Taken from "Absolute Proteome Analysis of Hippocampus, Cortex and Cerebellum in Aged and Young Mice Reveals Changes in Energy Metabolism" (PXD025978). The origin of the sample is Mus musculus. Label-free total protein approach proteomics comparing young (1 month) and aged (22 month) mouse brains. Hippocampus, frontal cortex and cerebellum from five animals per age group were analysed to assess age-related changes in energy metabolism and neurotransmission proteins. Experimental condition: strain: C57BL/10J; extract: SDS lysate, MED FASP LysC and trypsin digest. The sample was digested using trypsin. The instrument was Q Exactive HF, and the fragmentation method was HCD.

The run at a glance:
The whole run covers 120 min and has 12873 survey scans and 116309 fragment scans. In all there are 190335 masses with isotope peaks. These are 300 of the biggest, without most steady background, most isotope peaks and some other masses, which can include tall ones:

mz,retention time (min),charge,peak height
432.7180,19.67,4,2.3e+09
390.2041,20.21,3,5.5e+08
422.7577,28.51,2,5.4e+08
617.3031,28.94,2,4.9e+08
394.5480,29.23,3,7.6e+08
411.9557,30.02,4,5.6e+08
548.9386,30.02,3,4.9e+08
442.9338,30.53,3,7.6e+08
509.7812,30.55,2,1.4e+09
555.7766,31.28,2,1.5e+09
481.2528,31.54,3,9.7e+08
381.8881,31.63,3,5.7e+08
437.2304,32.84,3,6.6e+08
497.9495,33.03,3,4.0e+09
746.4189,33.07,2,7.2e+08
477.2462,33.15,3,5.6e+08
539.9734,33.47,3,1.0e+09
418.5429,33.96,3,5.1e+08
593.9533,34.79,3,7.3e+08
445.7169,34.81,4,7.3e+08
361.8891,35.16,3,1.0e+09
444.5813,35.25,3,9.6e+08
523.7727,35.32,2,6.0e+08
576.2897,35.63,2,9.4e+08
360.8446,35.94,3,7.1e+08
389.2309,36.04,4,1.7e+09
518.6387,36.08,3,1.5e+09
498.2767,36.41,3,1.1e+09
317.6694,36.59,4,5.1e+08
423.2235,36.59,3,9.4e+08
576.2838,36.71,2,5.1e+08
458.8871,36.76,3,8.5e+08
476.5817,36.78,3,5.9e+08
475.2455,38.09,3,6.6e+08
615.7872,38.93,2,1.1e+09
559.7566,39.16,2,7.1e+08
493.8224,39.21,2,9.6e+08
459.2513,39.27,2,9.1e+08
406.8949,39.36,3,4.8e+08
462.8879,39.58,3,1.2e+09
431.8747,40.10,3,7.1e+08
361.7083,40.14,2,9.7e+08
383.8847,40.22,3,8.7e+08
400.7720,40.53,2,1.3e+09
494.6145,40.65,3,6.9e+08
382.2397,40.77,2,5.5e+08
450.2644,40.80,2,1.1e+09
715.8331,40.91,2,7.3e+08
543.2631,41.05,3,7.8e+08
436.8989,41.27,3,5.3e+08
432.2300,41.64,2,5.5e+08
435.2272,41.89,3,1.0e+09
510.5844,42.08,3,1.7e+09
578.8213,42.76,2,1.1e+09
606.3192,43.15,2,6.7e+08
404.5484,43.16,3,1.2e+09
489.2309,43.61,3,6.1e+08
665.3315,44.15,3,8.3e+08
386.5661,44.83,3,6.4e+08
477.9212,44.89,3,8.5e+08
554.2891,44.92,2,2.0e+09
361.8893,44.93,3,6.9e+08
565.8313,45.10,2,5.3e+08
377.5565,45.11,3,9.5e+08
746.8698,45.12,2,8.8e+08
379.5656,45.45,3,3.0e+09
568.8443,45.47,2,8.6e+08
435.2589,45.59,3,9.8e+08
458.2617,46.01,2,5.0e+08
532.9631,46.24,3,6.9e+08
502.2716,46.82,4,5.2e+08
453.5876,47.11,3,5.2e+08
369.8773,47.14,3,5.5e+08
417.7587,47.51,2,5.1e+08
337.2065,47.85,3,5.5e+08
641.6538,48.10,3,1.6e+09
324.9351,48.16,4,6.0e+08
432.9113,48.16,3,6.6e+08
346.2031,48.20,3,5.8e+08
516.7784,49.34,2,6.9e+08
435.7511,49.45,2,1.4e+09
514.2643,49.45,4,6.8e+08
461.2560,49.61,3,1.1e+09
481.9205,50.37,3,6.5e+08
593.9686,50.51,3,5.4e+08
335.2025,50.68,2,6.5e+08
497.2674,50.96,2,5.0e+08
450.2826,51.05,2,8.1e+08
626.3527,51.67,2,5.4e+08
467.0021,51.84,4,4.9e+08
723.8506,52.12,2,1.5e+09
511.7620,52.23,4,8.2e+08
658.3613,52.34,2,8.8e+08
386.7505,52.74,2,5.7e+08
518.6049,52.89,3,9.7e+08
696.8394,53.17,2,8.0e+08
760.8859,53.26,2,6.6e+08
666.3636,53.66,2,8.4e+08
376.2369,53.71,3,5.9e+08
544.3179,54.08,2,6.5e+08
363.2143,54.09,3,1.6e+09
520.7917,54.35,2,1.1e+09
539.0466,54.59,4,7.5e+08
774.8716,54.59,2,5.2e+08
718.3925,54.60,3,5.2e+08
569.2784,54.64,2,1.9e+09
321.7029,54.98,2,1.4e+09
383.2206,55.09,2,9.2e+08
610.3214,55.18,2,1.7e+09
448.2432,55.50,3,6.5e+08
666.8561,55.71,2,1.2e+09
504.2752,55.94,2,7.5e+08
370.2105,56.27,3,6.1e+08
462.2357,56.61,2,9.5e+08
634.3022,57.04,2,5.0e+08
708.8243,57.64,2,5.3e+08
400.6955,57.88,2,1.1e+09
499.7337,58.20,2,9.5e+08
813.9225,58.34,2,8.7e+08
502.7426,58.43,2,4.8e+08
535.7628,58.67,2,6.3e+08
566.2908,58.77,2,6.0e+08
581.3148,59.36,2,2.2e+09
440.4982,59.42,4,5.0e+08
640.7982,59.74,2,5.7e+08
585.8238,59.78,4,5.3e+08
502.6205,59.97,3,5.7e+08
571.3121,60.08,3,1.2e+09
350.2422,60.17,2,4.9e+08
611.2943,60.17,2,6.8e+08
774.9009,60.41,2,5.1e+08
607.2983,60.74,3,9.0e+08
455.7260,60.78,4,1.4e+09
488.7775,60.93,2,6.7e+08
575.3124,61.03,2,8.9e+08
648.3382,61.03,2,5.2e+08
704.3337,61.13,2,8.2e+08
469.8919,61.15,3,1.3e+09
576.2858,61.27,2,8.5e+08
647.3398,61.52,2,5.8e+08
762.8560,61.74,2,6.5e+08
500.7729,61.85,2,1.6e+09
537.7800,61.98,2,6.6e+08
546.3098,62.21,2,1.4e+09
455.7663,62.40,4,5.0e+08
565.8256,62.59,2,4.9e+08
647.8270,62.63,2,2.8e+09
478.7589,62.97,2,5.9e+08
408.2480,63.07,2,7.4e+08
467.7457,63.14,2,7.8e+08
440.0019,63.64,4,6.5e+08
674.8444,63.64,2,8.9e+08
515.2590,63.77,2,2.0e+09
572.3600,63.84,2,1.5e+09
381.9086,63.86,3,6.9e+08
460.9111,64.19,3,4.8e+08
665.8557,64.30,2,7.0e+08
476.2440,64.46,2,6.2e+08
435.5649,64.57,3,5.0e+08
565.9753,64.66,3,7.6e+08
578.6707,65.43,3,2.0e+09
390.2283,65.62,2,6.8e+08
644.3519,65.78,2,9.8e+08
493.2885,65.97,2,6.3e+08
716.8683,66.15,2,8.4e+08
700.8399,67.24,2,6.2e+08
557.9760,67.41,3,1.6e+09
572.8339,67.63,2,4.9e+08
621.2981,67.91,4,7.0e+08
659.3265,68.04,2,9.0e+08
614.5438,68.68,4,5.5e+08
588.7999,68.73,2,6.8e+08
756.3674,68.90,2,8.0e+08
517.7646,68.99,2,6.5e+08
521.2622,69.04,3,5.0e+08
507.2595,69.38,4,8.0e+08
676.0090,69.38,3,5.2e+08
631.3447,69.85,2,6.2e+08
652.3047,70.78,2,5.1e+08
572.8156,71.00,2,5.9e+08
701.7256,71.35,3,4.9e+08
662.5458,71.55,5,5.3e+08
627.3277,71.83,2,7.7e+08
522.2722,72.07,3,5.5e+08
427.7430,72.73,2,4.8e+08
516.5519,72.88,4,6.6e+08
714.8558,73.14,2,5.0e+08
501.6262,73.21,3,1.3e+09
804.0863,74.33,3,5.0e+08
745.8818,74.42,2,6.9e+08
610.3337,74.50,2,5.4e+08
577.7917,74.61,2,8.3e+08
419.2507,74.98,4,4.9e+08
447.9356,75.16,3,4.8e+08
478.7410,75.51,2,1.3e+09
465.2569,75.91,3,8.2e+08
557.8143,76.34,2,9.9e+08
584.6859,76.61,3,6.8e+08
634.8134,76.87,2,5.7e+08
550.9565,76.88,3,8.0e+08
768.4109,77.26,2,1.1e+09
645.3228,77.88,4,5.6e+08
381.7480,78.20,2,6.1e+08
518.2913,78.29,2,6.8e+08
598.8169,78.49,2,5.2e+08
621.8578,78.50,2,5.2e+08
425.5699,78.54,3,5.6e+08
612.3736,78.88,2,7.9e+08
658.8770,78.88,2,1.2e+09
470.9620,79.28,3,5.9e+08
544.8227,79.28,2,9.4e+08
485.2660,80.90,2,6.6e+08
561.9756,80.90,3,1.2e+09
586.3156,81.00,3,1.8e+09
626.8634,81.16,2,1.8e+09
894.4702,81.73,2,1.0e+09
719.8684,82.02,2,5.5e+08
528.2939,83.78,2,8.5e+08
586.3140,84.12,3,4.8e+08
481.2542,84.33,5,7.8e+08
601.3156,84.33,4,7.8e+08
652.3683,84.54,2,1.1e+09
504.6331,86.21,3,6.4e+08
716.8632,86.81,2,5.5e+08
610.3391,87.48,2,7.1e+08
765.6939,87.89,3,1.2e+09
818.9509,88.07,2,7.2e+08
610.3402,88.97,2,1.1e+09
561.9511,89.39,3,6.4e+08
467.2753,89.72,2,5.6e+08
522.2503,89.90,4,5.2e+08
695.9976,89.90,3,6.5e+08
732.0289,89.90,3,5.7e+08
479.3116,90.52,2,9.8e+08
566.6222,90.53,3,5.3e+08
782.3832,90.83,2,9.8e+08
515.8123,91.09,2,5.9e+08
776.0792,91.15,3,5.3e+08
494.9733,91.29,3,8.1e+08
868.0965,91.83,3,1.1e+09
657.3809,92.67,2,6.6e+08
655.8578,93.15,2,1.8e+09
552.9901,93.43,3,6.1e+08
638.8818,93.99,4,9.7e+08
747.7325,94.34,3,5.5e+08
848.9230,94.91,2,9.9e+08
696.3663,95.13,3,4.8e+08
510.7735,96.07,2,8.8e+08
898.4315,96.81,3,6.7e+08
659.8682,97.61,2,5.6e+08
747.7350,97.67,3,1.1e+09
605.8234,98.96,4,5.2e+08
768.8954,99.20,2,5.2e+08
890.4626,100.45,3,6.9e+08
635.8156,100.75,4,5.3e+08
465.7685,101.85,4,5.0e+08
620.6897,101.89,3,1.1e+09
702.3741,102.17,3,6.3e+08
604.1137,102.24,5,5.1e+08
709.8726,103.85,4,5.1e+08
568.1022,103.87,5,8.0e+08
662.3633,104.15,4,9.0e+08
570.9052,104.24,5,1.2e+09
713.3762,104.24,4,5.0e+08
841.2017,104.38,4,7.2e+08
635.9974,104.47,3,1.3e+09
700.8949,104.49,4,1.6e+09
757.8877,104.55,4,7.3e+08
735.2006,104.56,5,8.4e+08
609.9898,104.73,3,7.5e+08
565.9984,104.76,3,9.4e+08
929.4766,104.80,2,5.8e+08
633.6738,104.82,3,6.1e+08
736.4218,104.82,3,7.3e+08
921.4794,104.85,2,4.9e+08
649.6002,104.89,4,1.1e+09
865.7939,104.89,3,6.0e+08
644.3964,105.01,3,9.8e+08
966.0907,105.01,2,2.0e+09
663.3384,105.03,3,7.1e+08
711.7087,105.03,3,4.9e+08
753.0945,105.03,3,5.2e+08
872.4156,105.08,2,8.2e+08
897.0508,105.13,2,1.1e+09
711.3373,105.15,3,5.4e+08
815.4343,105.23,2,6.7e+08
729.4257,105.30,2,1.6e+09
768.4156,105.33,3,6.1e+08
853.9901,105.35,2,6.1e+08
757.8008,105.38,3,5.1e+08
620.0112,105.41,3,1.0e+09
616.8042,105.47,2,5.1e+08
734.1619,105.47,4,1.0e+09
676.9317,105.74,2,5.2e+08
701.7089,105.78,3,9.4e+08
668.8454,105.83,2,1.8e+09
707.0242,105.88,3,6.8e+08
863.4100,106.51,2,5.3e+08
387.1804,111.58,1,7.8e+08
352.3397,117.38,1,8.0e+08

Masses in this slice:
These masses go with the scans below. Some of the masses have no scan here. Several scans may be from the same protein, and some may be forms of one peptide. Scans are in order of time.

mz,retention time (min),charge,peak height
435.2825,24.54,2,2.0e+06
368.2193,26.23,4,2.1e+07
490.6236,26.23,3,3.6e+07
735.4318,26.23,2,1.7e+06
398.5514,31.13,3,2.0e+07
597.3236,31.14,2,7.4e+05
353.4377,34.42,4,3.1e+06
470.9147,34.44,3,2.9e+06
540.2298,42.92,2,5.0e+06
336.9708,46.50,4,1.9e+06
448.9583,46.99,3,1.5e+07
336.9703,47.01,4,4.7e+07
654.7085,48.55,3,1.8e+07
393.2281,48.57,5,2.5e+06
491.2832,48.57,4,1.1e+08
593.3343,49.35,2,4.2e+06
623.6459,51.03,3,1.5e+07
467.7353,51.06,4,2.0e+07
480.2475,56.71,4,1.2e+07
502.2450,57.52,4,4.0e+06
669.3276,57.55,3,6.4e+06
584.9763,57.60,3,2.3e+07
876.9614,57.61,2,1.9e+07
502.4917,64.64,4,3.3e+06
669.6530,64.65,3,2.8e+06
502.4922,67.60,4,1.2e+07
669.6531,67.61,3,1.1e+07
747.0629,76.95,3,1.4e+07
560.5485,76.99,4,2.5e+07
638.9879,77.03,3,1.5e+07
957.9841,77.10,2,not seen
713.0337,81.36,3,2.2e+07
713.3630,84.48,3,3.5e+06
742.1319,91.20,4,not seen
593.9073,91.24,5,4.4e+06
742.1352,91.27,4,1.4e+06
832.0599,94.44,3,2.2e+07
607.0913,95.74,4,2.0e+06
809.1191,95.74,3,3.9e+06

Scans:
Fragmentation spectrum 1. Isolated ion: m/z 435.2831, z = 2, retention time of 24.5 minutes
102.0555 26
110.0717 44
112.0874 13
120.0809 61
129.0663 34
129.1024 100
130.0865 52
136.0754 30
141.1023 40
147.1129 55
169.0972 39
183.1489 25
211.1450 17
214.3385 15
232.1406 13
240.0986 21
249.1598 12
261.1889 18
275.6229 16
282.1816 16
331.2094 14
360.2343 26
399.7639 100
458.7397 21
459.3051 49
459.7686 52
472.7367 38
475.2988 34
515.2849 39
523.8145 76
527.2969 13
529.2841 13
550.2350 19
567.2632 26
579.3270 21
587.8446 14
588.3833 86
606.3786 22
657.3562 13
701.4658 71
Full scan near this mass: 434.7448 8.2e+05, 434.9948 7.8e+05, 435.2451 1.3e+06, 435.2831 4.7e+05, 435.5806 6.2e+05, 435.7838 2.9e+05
Peptide: APLLARTK
Assignment confidence: almost certain, 99%
Also possible: none close
Peak labels:
ion	m/z
y7++	399.7639
y1-H2O	129.1024
y5	588.3833
y6	701.4658
y1	147.1129
y1-NH3	130.0865
a2	141.1023
b2	169.0972
y4	475.2988
b3	282.1816
imm(R-NH3)	112.0874

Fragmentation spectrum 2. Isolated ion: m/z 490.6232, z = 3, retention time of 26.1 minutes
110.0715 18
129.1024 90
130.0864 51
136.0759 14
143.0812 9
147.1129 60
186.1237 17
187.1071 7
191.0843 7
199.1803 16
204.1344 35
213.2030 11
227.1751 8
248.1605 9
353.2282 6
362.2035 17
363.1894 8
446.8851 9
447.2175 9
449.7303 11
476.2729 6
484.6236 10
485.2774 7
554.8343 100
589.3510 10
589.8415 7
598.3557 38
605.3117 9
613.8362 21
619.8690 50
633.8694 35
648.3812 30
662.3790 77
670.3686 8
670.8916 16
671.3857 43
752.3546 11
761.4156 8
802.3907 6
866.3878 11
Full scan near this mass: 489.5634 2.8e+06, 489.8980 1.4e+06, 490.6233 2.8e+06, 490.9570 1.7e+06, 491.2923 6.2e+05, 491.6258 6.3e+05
Peptide: LLLQRRAAADSAGK
Assignment confidence: highly likely, 90%
Also possible: none close
Peak labels:
ion	m/z
b10++	554.8343
y1-H2O	129.1024
b13++	662.3790
y1	147.1129
y1-NH3	130.0864
b11++	598.3557
b12++	633.8694
y2	204.1344
y12-NH3++	613.8362
y2-H2O	186.1237
y4	362.2035
a2	199.1803
parent-H2O+++	484.6236
int AA	143.0812
b2	227.1751
y2-NH3	187.1071
b11-NH3++	589.8415

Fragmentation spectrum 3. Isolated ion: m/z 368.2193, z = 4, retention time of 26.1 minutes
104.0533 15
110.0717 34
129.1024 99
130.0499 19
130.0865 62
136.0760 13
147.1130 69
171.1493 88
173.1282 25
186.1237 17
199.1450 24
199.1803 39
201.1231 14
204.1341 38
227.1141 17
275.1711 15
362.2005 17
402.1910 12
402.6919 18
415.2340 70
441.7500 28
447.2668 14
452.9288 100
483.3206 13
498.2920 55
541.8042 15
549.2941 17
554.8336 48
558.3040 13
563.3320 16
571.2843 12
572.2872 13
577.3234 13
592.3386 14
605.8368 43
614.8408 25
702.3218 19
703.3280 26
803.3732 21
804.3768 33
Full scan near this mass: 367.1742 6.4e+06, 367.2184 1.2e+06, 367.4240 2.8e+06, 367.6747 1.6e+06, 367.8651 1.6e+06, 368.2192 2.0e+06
The same neutral mass as scan 2, at another charge and at about the same time. The peaks in common include that scan's b10++, y1, y2 and y4.
Peptide: LLLQRRAAADSAGK
Assignment confidence: highly likely, 90%
Also possible: none close
Peak labels:
ion	m/z
y13+++	452.9288
y1-H2O	129.1024
y12+++	415.2340
y1	147.1130
y1-NH3	130.0865
b10++	554.8336
a2	199.1803
y2	204.1341
y2-H2O	186.1237
y4	362.2005
y3	275.1711

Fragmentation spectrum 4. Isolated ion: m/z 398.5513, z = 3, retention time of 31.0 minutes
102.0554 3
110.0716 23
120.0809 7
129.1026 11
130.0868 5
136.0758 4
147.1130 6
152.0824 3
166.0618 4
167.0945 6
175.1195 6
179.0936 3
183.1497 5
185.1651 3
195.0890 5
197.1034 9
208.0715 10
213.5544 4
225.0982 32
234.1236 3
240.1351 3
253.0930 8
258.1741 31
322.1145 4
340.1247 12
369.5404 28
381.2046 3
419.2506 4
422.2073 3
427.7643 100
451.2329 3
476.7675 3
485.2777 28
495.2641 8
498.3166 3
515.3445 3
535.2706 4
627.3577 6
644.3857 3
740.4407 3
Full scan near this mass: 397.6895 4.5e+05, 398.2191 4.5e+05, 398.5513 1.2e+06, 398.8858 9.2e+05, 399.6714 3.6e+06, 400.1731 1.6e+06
Peptide: SHDPIEARLR
Assignment confidence: almost certain, 99%
Also possible: none close
Peak labels:
ion	m/z
y7++	427.7643
b2	225.0982
y4++	258.1741
y8++	485.2777
y9+++	369.5404
imm(H)	110.0716
b3	340.1247
a2	197.1034
int HD	253.0930
y1	175.1195
y5-NH3	627.3577
y7-NH3++	419.2506
b3-H2O	322.1145
y5	644.3857
y4-NH3	498.3166
y8-NH3++	476.7675
imm(E)	102.0554
y6-NH3	740.4407
y4	515.3445

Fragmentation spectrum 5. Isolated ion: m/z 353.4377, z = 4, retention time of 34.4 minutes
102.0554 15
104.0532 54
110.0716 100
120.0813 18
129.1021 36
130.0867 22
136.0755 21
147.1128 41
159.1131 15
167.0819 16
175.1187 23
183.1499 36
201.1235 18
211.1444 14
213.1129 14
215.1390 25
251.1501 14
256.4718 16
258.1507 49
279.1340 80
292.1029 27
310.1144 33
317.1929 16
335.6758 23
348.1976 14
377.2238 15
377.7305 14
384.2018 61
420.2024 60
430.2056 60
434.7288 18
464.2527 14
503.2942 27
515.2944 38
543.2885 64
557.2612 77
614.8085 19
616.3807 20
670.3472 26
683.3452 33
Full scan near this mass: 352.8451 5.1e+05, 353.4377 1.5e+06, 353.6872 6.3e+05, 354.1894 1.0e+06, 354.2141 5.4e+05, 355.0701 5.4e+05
Peptide: TRDGLTPLHCAAR
Assignment confidence: almost certain, 99%
Also possible: none close
Peak labels:
ion	m/z
imm(H)	110.0716
y5++	279.1340
y5	557.2612
b5	543.2885
y7++	384.2018
b4	430.2056
y4	420.2024
a5	515.2944
int PL-CO	183.1499
y6	670.3472
int LT	215.1390
y6++	335.6758
y1	175.1187
y8++	434.7288
y7+++	256.4718
y3	317.1929
int PL	211.1444
int LH	251.1501

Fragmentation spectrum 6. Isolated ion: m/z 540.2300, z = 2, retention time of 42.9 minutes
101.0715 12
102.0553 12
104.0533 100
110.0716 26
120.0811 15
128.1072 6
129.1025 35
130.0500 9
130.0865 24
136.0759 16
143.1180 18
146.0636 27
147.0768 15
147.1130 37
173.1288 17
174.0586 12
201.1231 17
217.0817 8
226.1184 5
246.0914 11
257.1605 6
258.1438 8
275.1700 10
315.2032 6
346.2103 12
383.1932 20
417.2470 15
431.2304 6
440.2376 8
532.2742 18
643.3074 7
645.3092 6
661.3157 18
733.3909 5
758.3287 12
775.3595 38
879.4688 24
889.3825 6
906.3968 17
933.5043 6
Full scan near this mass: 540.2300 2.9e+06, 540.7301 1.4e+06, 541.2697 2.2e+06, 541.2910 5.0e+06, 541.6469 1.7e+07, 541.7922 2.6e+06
Peptide: [Acetyl]-MMNEDAAQK
Assignment confidence: almost certain, 99%
Also possible: none close
Peak labels:
ion	m/z
imm(M)	104.0533
y7	775.3595
y1	147.1130
y1-H2O	129.1025
a1	146.0636
y1-NH3	130.0865
y6	661.3157
y5	532.2742
y8	906.3968
y4	417.2470
imm(E)	102.0553
b1	174.0586
y3	346.2103
imm(Q)	101.0715
y7-NH3	758.3287
int MN	246.0914
y2	275.1700
y2-NH3	258.1438
y6-H2O	643.3074
y2-H2O	257.1605
y8-NH3	889.3825

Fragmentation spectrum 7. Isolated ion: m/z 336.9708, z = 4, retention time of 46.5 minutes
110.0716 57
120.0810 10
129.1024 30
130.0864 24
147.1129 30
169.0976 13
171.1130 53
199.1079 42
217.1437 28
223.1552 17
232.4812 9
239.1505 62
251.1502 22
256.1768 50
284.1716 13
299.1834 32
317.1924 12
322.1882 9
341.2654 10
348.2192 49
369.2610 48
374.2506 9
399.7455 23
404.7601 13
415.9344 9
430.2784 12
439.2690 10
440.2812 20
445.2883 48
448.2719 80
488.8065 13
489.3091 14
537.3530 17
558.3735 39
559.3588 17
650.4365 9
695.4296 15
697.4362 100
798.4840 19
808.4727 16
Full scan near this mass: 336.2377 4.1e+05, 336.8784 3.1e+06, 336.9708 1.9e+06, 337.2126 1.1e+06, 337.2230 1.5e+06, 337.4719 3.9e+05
Peptide: VRLPALHIAARK
Assignment confidence: almost certain, 99%
Also possible: none close
Peak labels:
ion	m/z
b2-NH3	239.1505
imm(H)	110.0716
b2	256.1768
y6++	348.2192
y4	445.2883
b3	369.2610
y5	558.3735
int AAR	299.1834
y1-H2O	129.1024
y1	147.1129
y1-NH3	130.0864
int LH	251.1502
y8++	440.2812
int LH-CO	223.1552
b5	537.3530
y6	695.4296
y9++ iso1	489.3091
int PA	169.0976
y7++	404.7601
y9++	488.8065
a3	341.2654
b2-NH3++	120.0810
b6	650.4365
y6+++	232.4812
int ALH	322.1882
y11+++	415.9344
y3	374.2506

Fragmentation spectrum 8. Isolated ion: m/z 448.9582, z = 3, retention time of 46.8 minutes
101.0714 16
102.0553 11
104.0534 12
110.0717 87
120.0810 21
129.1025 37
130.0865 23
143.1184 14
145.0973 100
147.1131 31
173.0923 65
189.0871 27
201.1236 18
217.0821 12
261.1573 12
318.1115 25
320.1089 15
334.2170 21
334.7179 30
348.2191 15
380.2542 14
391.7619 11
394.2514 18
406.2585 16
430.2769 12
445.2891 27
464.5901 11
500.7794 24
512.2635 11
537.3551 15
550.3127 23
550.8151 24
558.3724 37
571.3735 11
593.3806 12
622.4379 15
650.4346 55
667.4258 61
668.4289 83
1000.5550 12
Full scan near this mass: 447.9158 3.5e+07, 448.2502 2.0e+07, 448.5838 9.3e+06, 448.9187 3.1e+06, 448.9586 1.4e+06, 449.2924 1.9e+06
The same neutral mass as scan 7, in a different charge state and at about the same time. Shared peaks include that scan's b5, b6, y1, y4, y5 and y6++.
Peptide: VRLPALHIAARK
Assignment confidence: highly likely, 90%
Also possible: none close
Peak labels:
ion	m/z
imm(H)	110.0717
b6	650.4346
y1-H2O	129.1025
y5	558.3724
y1	147.1131
y4	445.2891
y1-NH3	130.0865
b2-NH3++	120.0810
b7++	394.2514
a6	622.4379
y6++	348.2191
b5	537.3551

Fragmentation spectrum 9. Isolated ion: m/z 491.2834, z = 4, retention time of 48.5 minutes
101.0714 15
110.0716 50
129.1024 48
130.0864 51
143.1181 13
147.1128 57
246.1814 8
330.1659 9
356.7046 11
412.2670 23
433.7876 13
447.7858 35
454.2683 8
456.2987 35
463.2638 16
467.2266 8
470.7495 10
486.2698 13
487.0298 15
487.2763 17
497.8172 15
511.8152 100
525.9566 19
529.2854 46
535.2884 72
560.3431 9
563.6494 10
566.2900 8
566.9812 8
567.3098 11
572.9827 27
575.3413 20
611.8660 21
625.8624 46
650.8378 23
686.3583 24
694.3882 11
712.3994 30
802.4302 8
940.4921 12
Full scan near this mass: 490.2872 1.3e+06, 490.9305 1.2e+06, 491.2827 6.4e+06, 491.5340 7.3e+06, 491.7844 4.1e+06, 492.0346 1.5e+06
Peptide: RIRVGLQAQPMHSELVK
Assignment confidence: almost certain, 99%
Also possible: none close
Peak labels:
ion	m/z
b9++	511.8152
b14+++	535.2884
y1	147.1128
y1-NH3	130.0864
imm(H)	110.0716
y1-H2O	129.1024
b11++	625.8624
b8++	447.7858
y6	712.3994
b15+++	572.9827
b7++	412.2670
y5	575.3413
parent-NH3++++ iso1	487.2763
b12+++	463.2638
parent-NH3++++	487.0298
imm(Q)	101.0714
y8	940.4921
b12++	694.3882
y6++	356.7046
y8++	470.7495
int SEL	330.1659
b10++	560.3431
b14++	802.4302
y2	246.1814
int HSEL	467.2266

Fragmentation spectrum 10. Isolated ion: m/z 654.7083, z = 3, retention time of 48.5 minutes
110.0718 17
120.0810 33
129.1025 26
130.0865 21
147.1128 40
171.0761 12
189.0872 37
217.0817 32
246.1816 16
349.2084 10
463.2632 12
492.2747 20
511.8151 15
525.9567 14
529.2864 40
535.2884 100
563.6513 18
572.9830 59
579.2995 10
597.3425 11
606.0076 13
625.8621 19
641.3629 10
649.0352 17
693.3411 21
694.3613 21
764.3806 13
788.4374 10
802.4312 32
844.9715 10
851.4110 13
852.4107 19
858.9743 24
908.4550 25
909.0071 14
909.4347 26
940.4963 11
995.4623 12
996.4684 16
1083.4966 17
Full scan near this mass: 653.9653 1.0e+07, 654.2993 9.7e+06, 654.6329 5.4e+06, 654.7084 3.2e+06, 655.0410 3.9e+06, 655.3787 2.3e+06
Same neutral mass as scan 9, at another charge and at about the same time. Recurring here: scan 9's b9++, b11++, b14++, y1, y2 and y8.
Peptide: RIRVGLQAQPMHSELVK
Assignment confidence: highly likely, 90%
Also possible: none close
Peak labels:
ion	m/z
y1	147.1128
b14++	802.4312
y1-H2O	129.1025
b15++	858.9743
y1-NH3	130.0865
b11++	625.8621
imm(H)	110.0718
parent-NH3+++	649.0352
y2	246.1816
b9++	511.8151
y8	940.4963
Probably co-isolated: SENGLEFTSSGSANTETTK, charge 3, m/z 653.97; its peaks: b2 217.0817, y3 349.2084, y5 579.2995, y6 693.3411, y7 764.3806, y8 851.4110, y10 995.4623

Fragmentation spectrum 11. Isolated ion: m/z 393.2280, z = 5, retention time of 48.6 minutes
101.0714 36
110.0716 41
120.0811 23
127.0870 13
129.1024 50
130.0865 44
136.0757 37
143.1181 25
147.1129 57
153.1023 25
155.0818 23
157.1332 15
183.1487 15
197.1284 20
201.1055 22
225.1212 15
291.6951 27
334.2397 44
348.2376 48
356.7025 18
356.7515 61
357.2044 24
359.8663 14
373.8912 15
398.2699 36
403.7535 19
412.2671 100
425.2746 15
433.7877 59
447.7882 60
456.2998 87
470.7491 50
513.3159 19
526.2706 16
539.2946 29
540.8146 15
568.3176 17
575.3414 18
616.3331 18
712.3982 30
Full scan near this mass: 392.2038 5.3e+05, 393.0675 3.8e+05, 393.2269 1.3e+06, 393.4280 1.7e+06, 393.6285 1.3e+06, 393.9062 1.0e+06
Same neutral mass as scan 9, at another charge and at about the same time. The peaks in common include that scan's b7++, b8++, y1, y5, y6, y6++ and y8++.
Peptide: RIRVGLQAQPMHSELVK
Assignment confidence: almost certain, 99%
Also possible: none close
Peak labels:
ion	m/z
b7++	412.2671
b8++	447.7882
y1	147.1129
y8++	470.7491
y1-H2O	129.1024
b6++	348.2376
y1-NH3	130.0865
imm(H)	110.0716
imm(Q)	101.0714
y6	712.3982
b5++	291.6951
b7-NH3++	403.7535
y5	575.3414
y6++	356.7025
y9-NH3++	526.2706
b2-NH3++	127.0870

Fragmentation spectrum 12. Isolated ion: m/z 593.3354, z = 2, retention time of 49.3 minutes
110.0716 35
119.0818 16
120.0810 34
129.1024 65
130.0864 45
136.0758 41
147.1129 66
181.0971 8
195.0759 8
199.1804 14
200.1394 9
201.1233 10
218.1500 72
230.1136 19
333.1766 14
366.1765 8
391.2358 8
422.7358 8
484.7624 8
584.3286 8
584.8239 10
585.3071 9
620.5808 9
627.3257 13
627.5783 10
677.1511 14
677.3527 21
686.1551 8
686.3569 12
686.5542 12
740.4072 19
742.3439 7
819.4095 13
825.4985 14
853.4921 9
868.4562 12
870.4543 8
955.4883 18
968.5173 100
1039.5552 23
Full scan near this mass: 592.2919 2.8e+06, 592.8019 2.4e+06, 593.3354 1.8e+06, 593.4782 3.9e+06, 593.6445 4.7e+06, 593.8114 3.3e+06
Peptide: LLDRGGQIDAK
Assignment confidence: almost certain, 99%
Also possible: none close
Peak labels:
ion	m/z
b9	968.5173
y2	218.1500
y1	147.1129
y1-H2O	129.1024
y1-NH3	130.0864
b10	1039.5552
b7	740.4072
y3	333.1766
a8	825.4985
a2	199.1804
y2-NH3	201.1233
parent-NH3++	584.8239
y2-H2O	200.1394
b8	853.4921
y8++	422.7358
parent-H2O++	584.3286
b9++	484.7624

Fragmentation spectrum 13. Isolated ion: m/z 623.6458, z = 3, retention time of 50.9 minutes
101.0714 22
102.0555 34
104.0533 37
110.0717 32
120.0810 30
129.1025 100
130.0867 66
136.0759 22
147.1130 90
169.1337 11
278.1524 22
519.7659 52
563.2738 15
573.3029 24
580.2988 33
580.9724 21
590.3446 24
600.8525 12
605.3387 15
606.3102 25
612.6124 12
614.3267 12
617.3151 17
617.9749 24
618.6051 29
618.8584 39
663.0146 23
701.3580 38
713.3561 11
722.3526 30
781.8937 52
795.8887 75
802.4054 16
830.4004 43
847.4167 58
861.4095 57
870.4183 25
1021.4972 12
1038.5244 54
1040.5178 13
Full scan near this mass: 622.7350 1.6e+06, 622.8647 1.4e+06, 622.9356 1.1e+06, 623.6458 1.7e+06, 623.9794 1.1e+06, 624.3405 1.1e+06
Peptide: VRDTTQEPCGRLSFMK picked at isotope +1
Assignment confidence: highly likely, 90%
Also possible: none close
Peak labels:
ion	m/z
y1-H2O	129.1025
y1	147.1130
b14++	795.8887
y1-NH3	130.0867
b15++	861.4095
y9	1038.5244
y9++	519.7659
b7	830.4004
b6	701.3580
imm(M)	104.0533
imm(E)	102.0555
b13++	722.3526
b2-NH3++	120.0810
b5	573.3029
y2	278.1524
imm(Q)	101.0714
a7	802.4054
y9-NH3	1021.4972
b13-H2O++	713.3561

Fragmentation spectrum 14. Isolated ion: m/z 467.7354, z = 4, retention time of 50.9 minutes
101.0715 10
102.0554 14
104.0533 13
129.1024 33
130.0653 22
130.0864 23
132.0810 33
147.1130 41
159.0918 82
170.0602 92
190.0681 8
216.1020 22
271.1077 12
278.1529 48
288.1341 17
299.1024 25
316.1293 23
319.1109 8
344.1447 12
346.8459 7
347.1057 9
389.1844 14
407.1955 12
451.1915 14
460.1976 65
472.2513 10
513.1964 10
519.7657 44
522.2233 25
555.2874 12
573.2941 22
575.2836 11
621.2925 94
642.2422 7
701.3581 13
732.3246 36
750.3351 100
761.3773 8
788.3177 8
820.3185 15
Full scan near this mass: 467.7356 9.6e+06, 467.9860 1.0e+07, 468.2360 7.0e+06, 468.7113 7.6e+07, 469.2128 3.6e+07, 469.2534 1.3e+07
Peptide: VRDTTQEPCGRLSFMK
Assignment confidence: highly likely, 90%
Also possible: none close
Peak labels:
ion	m/z
y2	278.1529
y9++	519.7657
y1	147.1130
y1-H2O	129.1024
y1-NH3	130.0864
b5	573.2941
imm(E)	102.0554
b6	701.3581
imm(M)	104.0533
b5-H2O	555.2874
b7-NH3++	407.1955
y10-H2O++	575.2836
imm(Q)	101.0715
b4	472.2513
y9+++	346.8459

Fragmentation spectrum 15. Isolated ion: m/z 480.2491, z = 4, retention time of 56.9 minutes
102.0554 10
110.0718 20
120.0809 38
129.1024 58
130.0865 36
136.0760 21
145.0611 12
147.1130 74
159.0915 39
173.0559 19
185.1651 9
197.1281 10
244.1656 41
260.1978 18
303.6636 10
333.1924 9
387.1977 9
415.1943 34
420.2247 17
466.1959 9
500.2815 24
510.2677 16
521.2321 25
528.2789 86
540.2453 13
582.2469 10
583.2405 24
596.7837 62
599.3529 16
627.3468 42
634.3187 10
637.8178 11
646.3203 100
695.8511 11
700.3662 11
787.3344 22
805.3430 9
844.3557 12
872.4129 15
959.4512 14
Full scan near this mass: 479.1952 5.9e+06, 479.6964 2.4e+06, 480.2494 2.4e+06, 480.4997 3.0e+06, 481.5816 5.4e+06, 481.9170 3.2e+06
Peptide: ERELVVLRSEN[Deamidated]GDSWK
Assignment confidence: highly likely, 90%
Also possible: none close
Peak labels:
ion	m/z
y11++	646.3203
b4	528.2789
y1	147.1130
y10++	596.7837
y1-H2O	129.1024
b5	627.3468
imm(W)	159.0915
y1-NH3	130.0865
b3	415.1943
a4	500.2815
int N[Deamidated]G	173.0559
y3	420.2247
b4-H2O	510.2677
a5	599.3529
y9++	540.2453
int N[Deamidated]G-CO	145.0611
y12++	695.8511
a1	102.0554
a3	387.1977
y2	333.1924

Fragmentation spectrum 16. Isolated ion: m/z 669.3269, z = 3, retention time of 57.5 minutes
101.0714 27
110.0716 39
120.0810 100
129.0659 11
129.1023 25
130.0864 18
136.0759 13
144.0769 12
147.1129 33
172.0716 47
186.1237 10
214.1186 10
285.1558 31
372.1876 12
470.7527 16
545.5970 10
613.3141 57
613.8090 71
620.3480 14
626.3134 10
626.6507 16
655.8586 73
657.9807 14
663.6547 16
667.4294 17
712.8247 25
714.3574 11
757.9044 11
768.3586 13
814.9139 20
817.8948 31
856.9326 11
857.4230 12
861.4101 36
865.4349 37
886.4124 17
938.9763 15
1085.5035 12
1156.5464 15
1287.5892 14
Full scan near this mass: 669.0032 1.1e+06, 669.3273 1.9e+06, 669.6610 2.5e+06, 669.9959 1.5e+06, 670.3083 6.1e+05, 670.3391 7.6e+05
Peptide: NGLSPLHMAAQGDHVECVK
Assignment confidence: almost certain, 99%
Also possible: none close
Peak labels:
ion	m/z
b2	172.0716
imm(H)	110.0716
y16++	861.4101
y1	147.1129
b3	285.1558
y15++	817.8948
imm(Q)	101.0714
y13++	712.8247
y1-H2O	129.1023
y1-NH3	130.0864
y8	886.4124
parent-NH3+++	663.6547
y11	1156.5464
y12	1287.5892
a2	144.0769
y10	1085.5035
b4	372.1876
y6	714.3574

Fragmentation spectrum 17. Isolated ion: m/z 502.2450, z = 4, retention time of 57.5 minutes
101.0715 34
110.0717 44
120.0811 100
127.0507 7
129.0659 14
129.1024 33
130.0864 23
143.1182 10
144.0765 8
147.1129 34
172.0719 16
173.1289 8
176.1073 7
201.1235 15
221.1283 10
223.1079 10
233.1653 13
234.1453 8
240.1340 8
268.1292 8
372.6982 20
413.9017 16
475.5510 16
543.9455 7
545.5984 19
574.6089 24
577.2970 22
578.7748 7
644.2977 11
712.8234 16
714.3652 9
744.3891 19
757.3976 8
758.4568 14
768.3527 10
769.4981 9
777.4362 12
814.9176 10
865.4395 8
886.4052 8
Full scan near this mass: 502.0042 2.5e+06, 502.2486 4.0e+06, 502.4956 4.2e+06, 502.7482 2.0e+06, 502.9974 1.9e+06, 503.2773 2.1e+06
Same neutral mass as scan 16, in a different charge state and at about the same time. The peaks in common include that scan's b2, y1, y6, y8 and y13++.
Peptide: NGLSPLHMAAQGDHVECVK
Assignment confidence: almost certain, 99%
Also possible: none close
Peak labels:
ion	m/z
imm(H)	110.0717
imm(Q)	101.0715
y1	147.1129
y1-H2O	129.1024
y16+++	574.6089
y1-NH3	130.0864
y5	577.2970
y15+++	545.5984
y13+++	475.5510
b2	172.0719
y13++	712.8234
y12++	644.2977
y6	714.3652
y8	886.4052
b3-NH3	268.1292
a2	144.0765
y11++	578.7748

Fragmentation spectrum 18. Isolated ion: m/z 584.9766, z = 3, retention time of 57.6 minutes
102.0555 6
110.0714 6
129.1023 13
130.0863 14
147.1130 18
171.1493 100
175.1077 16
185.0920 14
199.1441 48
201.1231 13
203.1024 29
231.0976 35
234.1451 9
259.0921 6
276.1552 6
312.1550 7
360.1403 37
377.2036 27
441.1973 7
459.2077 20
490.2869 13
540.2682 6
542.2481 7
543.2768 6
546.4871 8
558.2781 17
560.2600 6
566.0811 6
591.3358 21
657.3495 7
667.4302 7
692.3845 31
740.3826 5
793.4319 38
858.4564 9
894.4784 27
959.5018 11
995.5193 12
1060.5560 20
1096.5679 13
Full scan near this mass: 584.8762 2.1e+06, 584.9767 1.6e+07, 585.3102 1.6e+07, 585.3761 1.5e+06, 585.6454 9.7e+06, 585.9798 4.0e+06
Peptide: VVTEEVTTTTTTITEK
Assignment confidence: almost certain, 99%
Also possible: none close
Peak labels:
ion	m/z
a2	171.1493
b2	199.1441
y7	793.4319
int TEE	360.1403
int TE	231.0976
y6	692.3845
int TT	203.1024
y8	894.4784
y3	377.2036
y5	591.3358
int VTEE	459.2077
y1	147.1130
b5	558.2781
int TT-CO	175.1077
int TT-H2O	185.0920
y1-NH3	130.0863
int VT	201.1231
y1-H2O	129.1023
y10	1096.5679
y4	490.2869
y9	995.5193
b6	657.3495
y2	276.1552
b5-H2O	540.2682
int EE	259.0921
imm(E)	102.0555
b7-H2O	740.3826

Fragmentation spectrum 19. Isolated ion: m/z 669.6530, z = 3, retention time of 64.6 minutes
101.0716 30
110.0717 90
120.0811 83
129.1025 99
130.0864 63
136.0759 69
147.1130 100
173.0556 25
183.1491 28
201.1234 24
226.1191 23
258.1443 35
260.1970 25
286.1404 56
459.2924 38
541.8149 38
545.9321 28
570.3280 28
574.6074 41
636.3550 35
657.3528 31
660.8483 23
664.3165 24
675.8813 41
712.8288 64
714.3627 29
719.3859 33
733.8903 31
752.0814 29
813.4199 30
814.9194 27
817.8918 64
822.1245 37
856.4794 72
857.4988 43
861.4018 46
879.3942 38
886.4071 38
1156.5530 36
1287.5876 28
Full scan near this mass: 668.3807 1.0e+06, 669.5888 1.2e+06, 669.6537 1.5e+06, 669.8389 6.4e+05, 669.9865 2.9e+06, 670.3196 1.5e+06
Against scan 16, this peptide measures about 0.98 Da heavier. Shared peaks include scan 16's y1, y6, y8, y11, y12, y13++, y15++ and y16++. Shifted by that mass: scan 16's b2 to 173.0556, b3 to 286.1404.
Peptide: N[Deamidated]GLSPLHMAAQGDHVECVK
Assignment confidence: highly likely, 95%
Also possible: none close
Peak labels:
ion	m/z
y1	147.1130
y1-H2O	129.1025
imm(H)	110.0717
y15++	817.8918
y13++	712.8288
y1-NH3	130.0864
b3	286.1404
y16++	861.4018
y16+++	574.6074
y8	886.4071
y11	1156.5530
a3	258.1443
imm(Q)	101.0716
y6	714.3627
y12	1287.5876
b2	173.0556

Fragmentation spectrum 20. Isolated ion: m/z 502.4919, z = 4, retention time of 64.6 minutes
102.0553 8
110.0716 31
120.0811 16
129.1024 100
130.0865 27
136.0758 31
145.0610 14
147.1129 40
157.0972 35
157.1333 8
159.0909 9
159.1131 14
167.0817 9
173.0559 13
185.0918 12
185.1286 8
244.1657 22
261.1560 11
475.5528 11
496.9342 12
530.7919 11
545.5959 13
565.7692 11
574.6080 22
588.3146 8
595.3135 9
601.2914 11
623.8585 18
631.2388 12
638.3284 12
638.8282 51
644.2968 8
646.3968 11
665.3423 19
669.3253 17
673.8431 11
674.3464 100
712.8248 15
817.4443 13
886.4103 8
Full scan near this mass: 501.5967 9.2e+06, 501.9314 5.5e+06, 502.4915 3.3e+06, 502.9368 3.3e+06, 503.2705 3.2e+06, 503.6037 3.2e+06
The same neutral mass as scan 19, at another charge and at about the same time. Shared peaks include that scan's b2, y1, y8, y13++ and y16+++.
Peptide: N[Deamidated]GLSPLHMAAQGDHVECVK
Assignment confidence: highly likely, 90%
Also possible: none close
Peak labels:
ion	m/z
y1-H2O	129.1024
y1	147.1129
imm(H)	110.0716
y1-NH3	130.0865
y16+++	574.6080
y13++	712.8248
a2	145.0610
b2	173.0559
y15+++	545.5959
y13+++	475.5528
y8	886.4103
imm(E)	102.0553
y12++	644.2968

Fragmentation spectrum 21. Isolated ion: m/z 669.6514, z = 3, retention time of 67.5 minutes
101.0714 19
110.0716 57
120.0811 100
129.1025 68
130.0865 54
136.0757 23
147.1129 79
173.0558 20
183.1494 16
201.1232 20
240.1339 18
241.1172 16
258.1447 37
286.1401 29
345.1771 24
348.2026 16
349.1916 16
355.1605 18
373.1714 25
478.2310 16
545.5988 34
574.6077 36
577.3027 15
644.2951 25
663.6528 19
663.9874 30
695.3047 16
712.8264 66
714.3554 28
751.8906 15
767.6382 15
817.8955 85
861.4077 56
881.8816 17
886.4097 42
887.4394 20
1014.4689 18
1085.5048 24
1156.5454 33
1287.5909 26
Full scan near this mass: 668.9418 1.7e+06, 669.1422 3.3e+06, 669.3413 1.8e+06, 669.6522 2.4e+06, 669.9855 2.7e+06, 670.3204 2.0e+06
Same precursor as scan 19, but 3 min later. The peaks in common include that scan's y6, y8, y11, y12, y13++, y15++, y16++ and y16+++.
Peptide: N[Deamidated]GLSPLHMAAQGDHVECVK
Assignment confidence: highly likely, 95%
Also possible: none close
Peak labels:
ion	m/z
y15++	817.8955
y1	147.1129
y1-H2O	129.1025
y13++	712.8264
imm(H)	110.0716
y16++	861.4077
y1-NH3	130.0865
y8	886.4097
a3	258.1447
y16+++	574.6077
y11	1156.5454
parent-H2O+++ iso1	663.9874
b3	286.1401
y6	714.3554
y12	1287.5909
b4	373.1714
y12++	644.2951
y10	1085.5048
a4	345.1771
int LS	201.1232
b2	173.0558
imm(Q)	101.0714
parent-H2O+++	663.6528
b4-H2O	355.1605
y9	1014.4689
y4	478.2310
y3	349.1916
int PLH	348.2026
y5	577.3027

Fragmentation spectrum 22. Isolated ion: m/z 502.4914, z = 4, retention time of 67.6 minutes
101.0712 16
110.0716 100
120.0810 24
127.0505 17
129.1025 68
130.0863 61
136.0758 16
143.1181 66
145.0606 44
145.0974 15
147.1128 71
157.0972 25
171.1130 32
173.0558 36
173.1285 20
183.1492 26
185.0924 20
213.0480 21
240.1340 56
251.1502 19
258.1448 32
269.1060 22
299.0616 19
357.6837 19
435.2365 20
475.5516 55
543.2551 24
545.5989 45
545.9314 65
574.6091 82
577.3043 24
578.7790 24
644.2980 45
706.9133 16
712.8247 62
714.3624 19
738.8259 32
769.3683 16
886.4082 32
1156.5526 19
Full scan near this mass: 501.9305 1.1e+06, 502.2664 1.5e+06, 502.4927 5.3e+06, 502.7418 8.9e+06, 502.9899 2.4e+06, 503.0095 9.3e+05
Same neutral mass as scan 19, at another charge, but 3 min later. Shared peaks include scan 19's b2, y1, y6, y8, y11, y13++ and y16+++.
Peptide: N[Deamidated]GLSPLHMAAQGDHVECVK
Assignment confidence: highly likely, 95%
Also possible: none close
Peak labels:
ion	m/z
imm(H)	110.0716
y16+++	574.6091
y1	147.1128
y1-H2O	129.1025
int GL-CO	143.1181
y15+++ iso1	545.9314
y13++	712.8247
y1-NH3	130.0863
y13+++	475.5516
y12++	644.2980
y15+++	545.5989
a2	145.0606
b2	173.0558
int GL	171.1130
y8	886.4082
a3	258.1448
int SP-CO	157.0972
y11++	578.7790
y10++	543.2551
y5	577.3043
int HM	269.1060
int SP	185.0924
int SPLH	435.2365
y6	714.3624
y11	1156.5526
y6++	357.6837
int LH	251.1502
imm(Q)	101.0712
y14++	769.3683

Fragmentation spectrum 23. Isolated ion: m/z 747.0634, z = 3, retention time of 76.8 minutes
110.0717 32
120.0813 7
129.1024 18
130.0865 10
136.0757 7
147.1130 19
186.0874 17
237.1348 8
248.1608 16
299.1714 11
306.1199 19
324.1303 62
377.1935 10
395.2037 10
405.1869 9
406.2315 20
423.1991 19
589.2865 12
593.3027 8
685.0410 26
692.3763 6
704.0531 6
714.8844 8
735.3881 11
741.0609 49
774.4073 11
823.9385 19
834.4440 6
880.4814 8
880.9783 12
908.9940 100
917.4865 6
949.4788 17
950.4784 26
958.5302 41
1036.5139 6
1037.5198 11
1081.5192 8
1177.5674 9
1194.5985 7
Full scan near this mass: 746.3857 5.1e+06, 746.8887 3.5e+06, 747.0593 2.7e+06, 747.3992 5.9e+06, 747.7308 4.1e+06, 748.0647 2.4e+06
Peptide: EGHVGLVQELLGRGSSVDSATK
Assignment confidence: highly likely, 90%
Also possible: none close
Peak labels:
ion	m/z
y18++	908.9940
b3	324.1303
parent-H2O+++	741.0609
y19++	958.5302
imm(H)	110.0717
y20+++	685.0410
y4	406.2315
y16++	823.9385
b4	423.1991
y1	147.1130
b3-H2O	306.1199
y1-H2O	129.1024
b9	949.4788
y2	248.1608
y17++ iso1	880.9783
y15++	774.4073
y1-NH3	130.0865
a4	395.2037
b4-H2O	405.1869
y17++	880.4814
b6	593.3027
int HV	237.1348
b14-NH3++	714.8844
y21+++	704.0531
b18++	917.4865
b7	692.3763

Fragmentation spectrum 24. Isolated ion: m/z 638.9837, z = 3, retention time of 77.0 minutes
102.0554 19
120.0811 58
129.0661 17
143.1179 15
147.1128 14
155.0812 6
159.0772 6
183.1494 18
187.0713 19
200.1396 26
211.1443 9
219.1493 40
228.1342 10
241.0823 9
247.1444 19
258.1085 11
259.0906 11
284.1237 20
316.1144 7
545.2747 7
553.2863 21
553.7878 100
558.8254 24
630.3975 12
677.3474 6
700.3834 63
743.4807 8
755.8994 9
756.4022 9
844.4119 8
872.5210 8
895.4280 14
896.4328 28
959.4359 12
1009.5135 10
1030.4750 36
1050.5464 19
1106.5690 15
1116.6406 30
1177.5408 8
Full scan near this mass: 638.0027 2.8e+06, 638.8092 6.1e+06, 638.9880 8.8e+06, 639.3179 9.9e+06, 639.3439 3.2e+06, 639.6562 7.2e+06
Peptide: AGEEEPGEPFEIVERVK
Assignment confidence: highly likely, 90%
Also possible: none close
Peak labels:
ion	m/z
y12++	700.3834
imm(F)	120.0811
y9	1116.6406
y9++	558.8254
y14+++	553.2863
int EPG	284.1237
imm(E)	102.0554
b2	129.0661
y1	147.1128
y5	630.3975
b3	258.1085
y13-H2O++ iso1	756.4022
y13-H2O++	755.8994
y7	872.5210
y6	743.4807
int GEE	316.1144
Probably co-isolated: VFADYEEYIK, charge 2, m/z 638.81; its peaks: b2 247.1444, y6 844.4119, y7 959.4359, y8 1030.4750, y9 1177.5408

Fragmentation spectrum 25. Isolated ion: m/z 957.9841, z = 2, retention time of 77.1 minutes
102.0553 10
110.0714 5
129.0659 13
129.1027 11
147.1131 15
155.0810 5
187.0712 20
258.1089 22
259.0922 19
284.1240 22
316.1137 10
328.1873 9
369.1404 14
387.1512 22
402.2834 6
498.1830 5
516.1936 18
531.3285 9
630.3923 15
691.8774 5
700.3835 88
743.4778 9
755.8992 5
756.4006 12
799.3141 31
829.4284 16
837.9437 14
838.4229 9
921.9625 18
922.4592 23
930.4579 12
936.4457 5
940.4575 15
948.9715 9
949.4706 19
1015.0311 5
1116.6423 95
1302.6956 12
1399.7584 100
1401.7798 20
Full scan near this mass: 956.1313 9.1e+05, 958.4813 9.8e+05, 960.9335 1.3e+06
Same neutral mass as scan 24, at another charge and at about the same time. Shared peaks include scan 24's b2, b3, y1, y5, y6, y9 and y12++.
Peptide: AGEEEPGEPFEIVERVK
Assignment confidence: highly likely, 90%
Also possible: none close
Peak labels:
ion	m/z
y12	1399.7584
y9	1116.6423
y12++	700.3835
b8	799.3141
y16++	922.4592
int EPG	284.1240
b4	387.1512
b3	258.1089
int GE	187.0712
int EE	259.0922
parent-NH3++	949.4706
b5	516.1936
y14++	829.4284
y1	147.1131
y5	630.3923
b4-H2O	369.1404
b2	129.0659
y11	1302.6956
y1-H2O	129.1027
imm(E)	102.0553
int GEE	316.1137
parent-H2O++	948.9715
y6	743.4778
y4	531.3285
y3	402.2834
y13-H2O++	755.8992
b5-H2O	498.1830
int PG	155.0810

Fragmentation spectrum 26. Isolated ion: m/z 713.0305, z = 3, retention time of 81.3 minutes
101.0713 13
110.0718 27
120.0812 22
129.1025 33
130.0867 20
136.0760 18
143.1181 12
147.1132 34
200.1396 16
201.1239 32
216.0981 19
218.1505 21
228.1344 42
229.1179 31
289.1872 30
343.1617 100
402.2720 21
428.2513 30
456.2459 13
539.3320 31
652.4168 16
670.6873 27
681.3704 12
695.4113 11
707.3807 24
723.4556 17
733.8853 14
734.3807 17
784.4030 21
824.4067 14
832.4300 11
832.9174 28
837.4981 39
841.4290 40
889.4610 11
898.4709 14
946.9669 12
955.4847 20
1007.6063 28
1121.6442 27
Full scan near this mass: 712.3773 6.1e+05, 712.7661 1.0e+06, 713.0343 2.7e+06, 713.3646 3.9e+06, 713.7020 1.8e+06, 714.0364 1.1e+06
Peptide: GGIDINTCNQNGLNALHLAAK
Assignment confidence: almost certain, 99%
Also possible: none close
Peak labels:
ion	m/z
b4	343.1617
b3	228.1344
y16++	841.4290
y8	837.4981
y1	147.1132
y1-H2O	129.1025
y2-NH3	201.1239
int ID	229.1179
y5	539.3320
a5	428.2513
y3	289.1872
y16-NH3++	832.9174
y10	1007.6063
y11	1121.6442
imm(H)	110.0718
y15++	784.4030
y2	218.1505
y4	402.2720
y18++	955.4847
y1-NH3	130.0867
int NT	216.0981
y7	723.4556
y14++ iso1	734.3807
y6	652.4168
a3	200.1396
y14++	733.8853
b5	456.2459
imm(Q)	101.0713
y18-NH3++	946.9669
y17-NH3++	889.4610
y16-H2O++	832.4300

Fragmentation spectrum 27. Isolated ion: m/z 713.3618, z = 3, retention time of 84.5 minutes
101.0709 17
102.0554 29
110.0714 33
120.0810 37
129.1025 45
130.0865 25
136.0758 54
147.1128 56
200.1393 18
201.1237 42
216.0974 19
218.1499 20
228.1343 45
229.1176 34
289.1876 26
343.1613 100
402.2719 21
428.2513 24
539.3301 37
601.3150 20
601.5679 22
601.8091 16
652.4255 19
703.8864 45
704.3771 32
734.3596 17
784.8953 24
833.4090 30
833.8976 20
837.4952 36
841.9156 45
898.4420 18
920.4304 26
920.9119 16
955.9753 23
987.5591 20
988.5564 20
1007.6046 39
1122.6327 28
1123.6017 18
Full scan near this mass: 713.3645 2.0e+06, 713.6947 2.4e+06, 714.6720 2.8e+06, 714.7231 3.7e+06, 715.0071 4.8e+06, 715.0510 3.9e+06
Against scan 26, the neutral mass is about 0.99 Da heavier. Recurring here: scan 26's b4, y1, y2, y3, y4, y5, y8 and y10. Shifted by that mass, divided by the ion's charge: scan 26's y11 to 1122.6327, y15++ to 784.8953, y16++ to 841.9156, y18++ to 955.9753.
Peptide: GGIDINTCNQN[Deamidated]GLNALHLAAK
Assignment confidence: almost certain, 98%
Also possible: none close
Peak labels:
ion	m/z
b4	343.1613
y1	147.1128
b3	228.1343
y16++	841.9156
y1-H2O	129.1025
y2-NH3	201.1237
y10	1007.6046
y5	539.3301
y8	837.4952
int ID	229.1176
imm(H)	110.0714
y16-NH3++	833.4090
y11	1122.6327
y3	289.1876
y1-NH3	130.0865
y15++	784.8953
y18++	955.9753
y4	402.2719
y2	218.1499
int NT	216.0974
a3	200.1393
imm(Q)	101.0709

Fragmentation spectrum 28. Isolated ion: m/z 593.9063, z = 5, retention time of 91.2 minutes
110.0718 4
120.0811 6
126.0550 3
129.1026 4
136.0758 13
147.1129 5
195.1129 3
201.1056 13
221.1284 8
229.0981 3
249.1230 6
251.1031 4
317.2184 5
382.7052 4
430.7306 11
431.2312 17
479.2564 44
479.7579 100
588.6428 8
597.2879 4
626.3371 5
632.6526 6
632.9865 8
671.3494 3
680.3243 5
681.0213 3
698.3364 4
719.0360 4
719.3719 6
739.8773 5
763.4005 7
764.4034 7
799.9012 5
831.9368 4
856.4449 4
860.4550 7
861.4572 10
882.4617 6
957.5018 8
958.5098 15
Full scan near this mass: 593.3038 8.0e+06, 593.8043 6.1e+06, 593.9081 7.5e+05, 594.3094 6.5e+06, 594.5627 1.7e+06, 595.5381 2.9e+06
Peptide: APVDDVTLDYLTALHVAAHCGHYRVTK
Assignment confidence: highly likely, 90%
Also possible: none close
Peak labels:
ion	m/z
imm(Y)	136.0758
y16+++	588.6428
y16++	882.4617
y19+++ iso1	719.3719
y13++	739.8773
y1	147.1129
y17+++	626.3371
b7-H2O	680.3243
y19+++	719.0360
b7	698.3364
y1-H2O	129.1026
b6	597.2879
y15++	831.9368
imm(H)	110.0718
y12++	671.3494

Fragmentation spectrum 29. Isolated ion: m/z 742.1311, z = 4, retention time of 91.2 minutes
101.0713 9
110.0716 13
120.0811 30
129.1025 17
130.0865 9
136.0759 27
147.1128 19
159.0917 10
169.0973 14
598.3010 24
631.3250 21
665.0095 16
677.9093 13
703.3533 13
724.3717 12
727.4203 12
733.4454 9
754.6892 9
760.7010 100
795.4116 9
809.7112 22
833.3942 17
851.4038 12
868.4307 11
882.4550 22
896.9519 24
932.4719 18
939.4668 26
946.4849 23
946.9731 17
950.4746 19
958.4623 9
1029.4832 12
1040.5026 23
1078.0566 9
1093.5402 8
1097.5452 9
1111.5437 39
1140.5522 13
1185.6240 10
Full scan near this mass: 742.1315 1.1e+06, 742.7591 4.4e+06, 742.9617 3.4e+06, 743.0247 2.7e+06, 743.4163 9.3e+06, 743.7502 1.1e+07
Peptide: APVDDVTLDYLTALHVAAHCGHYRVTK
Assignment confidence: about even, 60%
Also possible: none close
Peak labels:
ion	m/z
imm(Y)	136.0759
y16++	882.4550
y1	147.1128
y1-H2O	129.1025
b2	169.0973
imm(H)	110.0716
y26++++	724.3717
y1-NH3	130.0865
y19++	1078.0566

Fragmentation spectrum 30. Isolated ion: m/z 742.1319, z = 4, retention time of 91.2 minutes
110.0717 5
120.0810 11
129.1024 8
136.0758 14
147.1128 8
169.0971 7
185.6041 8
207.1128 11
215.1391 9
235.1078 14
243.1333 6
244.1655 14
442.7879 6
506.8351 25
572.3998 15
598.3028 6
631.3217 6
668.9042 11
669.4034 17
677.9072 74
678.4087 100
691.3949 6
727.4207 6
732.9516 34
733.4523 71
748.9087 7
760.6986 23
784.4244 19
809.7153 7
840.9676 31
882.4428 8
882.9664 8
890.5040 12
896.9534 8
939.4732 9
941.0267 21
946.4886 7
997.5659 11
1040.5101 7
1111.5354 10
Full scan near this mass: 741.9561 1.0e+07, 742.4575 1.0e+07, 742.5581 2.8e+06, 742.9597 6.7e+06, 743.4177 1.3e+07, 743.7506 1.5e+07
Peptide: APVDDVTLDYLTALHVAAHCGHYRVTK
Assignment confidence: about even, 60%
Also possible: none close
Peak labels:
ion	m/z
imm(Y)	136.0758
y1	147.1128
y16++	882.4428
y1-H2O	129.1024
b2	169.0971
imm(H)	110.0717

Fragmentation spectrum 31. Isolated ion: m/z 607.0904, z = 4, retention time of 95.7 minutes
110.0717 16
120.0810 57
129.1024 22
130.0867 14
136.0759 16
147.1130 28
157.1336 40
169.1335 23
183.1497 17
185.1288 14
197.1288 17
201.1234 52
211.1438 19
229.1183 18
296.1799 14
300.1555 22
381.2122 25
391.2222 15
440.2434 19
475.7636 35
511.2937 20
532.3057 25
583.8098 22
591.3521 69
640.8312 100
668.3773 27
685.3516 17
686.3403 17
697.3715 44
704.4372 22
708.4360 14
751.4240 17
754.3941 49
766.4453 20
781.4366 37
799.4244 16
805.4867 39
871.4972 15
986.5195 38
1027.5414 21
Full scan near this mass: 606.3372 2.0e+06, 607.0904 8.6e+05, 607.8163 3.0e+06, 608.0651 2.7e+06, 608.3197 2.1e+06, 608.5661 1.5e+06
Peptide: STRGLVHQAICNLNITLPIYAK
Assignment confidence: almost certain, 99%
Also possible: none close
Peak labels:
ion	m/z
b12++	640.8312
y5	591.3521
y2-NH3	201.1234
b14++	754.3941
b13++	697.3715
int AI-CO	157.1336
y7	805.4867
b9++	475.7636
y1	147.1130
b10++	532.3057
y3	381.2122
b11++	583.8098
y6	704.4372
y1-H2O	129.1024
int LP	211.1438
b8++	440.2434
int LP-CO	183.1497
b7	751.4240
imm(Y)	136.0759
imm(H)	110.0717
int AI	185.1288
y5++	296.1799
y1-NH3	130.0867

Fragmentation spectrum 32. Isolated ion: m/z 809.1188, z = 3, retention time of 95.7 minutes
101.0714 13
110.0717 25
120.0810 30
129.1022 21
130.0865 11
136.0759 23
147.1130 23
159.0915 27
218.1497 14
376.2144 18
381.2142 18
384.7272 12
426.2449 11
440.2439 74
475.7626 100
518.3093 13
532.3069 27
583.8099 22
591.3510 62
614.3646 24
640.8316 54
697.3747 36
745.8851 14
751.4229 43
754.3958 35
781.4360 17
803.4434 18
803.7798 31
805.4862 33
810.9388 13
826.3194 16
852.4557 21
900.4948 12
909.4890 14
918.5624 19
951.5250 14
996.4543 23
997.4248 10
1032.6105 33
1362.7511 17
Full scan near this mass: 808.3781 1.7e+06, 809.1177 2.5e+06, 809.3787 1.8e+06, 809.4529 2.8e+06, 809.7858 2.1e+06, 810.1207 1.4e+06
The same neutral mass as scan 31, in a different charge state and at about the same time. The peaks in common include scan 31's b11++, b12++, b13++, b14++, y1, y3, y5 and y7.
Peptide: STRGLVHQAICNLNITLPIYAK
Assignment confidence: almost certain, 99%
Also possible: none close
Peak labels:
ion	m/z
b9++	475.7626
b8++	440.2439
y5	591.3510
b12++	640.8316
b7	751.4229
b13++	697.3747
b14++	754.3958
y7	805.4862
y9	1032.6105
parent-NH3+++ iso1	803.7798
b10++	532.3069
imm(H)	110.0717
b6	614.3646
imm(Y)	136.0759
y1	147.1130
b11++	583.8099
y1-H2O	129.1022
b16-H2O++	852.4557
y8	918.5624
y3	381.2142
b7++	376.2144
parent-NH3+++	803.4434
y12	1362.7511
b14-NH3++	745.8851
b17-NH3++	909.4890
y2	218.1497
imm(Q)	101.0714
b15++	810.9388
y1-NH3	130.0865

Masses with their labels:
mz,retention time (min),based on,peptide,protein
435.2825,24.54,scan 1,APLLARTK,Ank2
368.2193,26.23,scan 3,LLLQRRAAADSAGK,Ank2
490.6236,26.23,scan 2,LLLQRRAAADSAGK,Ank2
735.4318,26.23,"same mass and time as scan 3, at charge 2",LLLQRRAAADSAGK,Ank2
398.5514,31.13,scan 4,SHDPIEARLR,Ank2
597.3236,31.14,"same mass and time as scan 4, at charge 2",SHDPIEARLR,Ank2
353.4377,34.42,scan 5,TRDGLTPLHCAAR,Ank2
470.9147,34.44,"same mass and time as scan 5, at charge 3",TRDGLTPLHCAAR,Ank2
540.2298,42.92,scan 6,[Acetyl]-MMNEDAAQK,Ank2
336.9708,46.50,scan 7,VRLPALHIAARK,Ank2 (or a close relative)
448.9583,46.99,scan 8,VRLPALHIAARK,Ank2 (or a close relative)
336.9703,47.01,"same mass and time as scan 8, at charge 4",VRLPALHIAARK,Ank2 (or a close relative)
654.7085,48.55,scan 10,RIRVGLQAQPMHSELVK,Ank2
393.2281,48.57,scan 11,RIRVGLQAQPMHSELVK,Ank2
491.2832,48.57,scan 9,RIRVGLQAQPMHSELVK,Ank2
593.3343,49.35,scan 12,LLDRGGQIDAK,Ank2
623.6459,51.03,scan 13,VRDTTQEPCGRLSFMK picked at isotope +1,Ank2
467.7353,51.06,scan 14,VRDTTQEPCGRLSFMK,Ank2
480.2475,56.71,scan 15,ERELVVLRSEN[Deamidated]GDSWK,Ank2
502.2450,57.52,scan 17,NGLSPLHMAAQGDHVECVK,Ank2
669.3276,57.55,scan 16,NGLSPLHMAAQGDHVECVK,Ank2
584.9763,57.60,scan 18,VVTEEVTTTTTTITEK,Ank2
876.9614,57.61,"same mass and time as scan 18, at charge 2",VVTEEVTTTTTTITEK,Ank2
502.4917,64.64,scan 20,N[Deamidated]GLSPLHMAAQGDHVECVK,Ank2
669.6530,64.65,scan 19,N[Deamidated]GLSPLHMAAQGDHVECVK,Ank2
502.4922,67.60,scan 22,N[Deamidated]GLSPLHMAAQGDHVECVK,Ank2
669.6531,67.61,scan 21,N[Deamidated]GLSPLHMAAQGDHVECVK,Ank2
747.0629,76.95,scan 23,EGHVGLVQELLGRGSSVDSATK,Ank2
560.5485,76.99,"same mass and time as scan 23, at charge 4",EGHVGLVQELLGRGSSVDSATK,Ank2
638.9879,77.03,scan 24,AGEEEPGEPFEIVERVK,Ank2
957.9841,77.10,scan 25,AGEEEPGEPFEIVERVK,Ank2
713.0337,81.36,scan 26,GGIDINTCNQNGLNALHLAAK,Ank2
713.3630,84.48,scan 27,GGIDINTCNQN[Deamidated]GLNALHLAAK,Ank2
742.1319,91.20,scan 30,APVDDVTLDYLTALHVAAHCGHYRVTK (uncertain),"Ank2, if the peptide is right"
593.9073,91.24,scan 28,APVDDVTLDYLTALHVAAHCGHYRVTK,Ank2
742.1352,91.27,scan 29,APVDDVTLDYLTALHVAAHCGHYRVTK (uncertain),"Ank2, if the peptide is right"
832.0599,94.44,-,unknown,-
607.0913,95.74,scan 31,STRGLVHQAICNLNITLPIYAK,Ank2
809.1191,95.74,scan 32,STRGLVHQAICNLNITLPIYAK,Ank2

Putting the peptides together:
- Scans 1, 2, 3, 4, 5, 6, 7, 8, 9, 10, 11, 12, 13, 14, 15, 16, 17, 18, 19, 20, 21, 22, 23, 24, 25, 26, 27, 28, 31 and 32: 17 peptides of Ankyrin-2 (Ank2, Q8C8R3). These scans cover residues 1-9, 53-95, 191-202, 285-308, 323-349, 356-382, 581-594, 815-830, 1058-1073, 1158-1174, 1303-1312, 1384-1399, 1403-1424 and 1507-1523 of its 3898 residues. 1 of the peptides could also come from a close relative. Scans 29 and 30 may belong here too.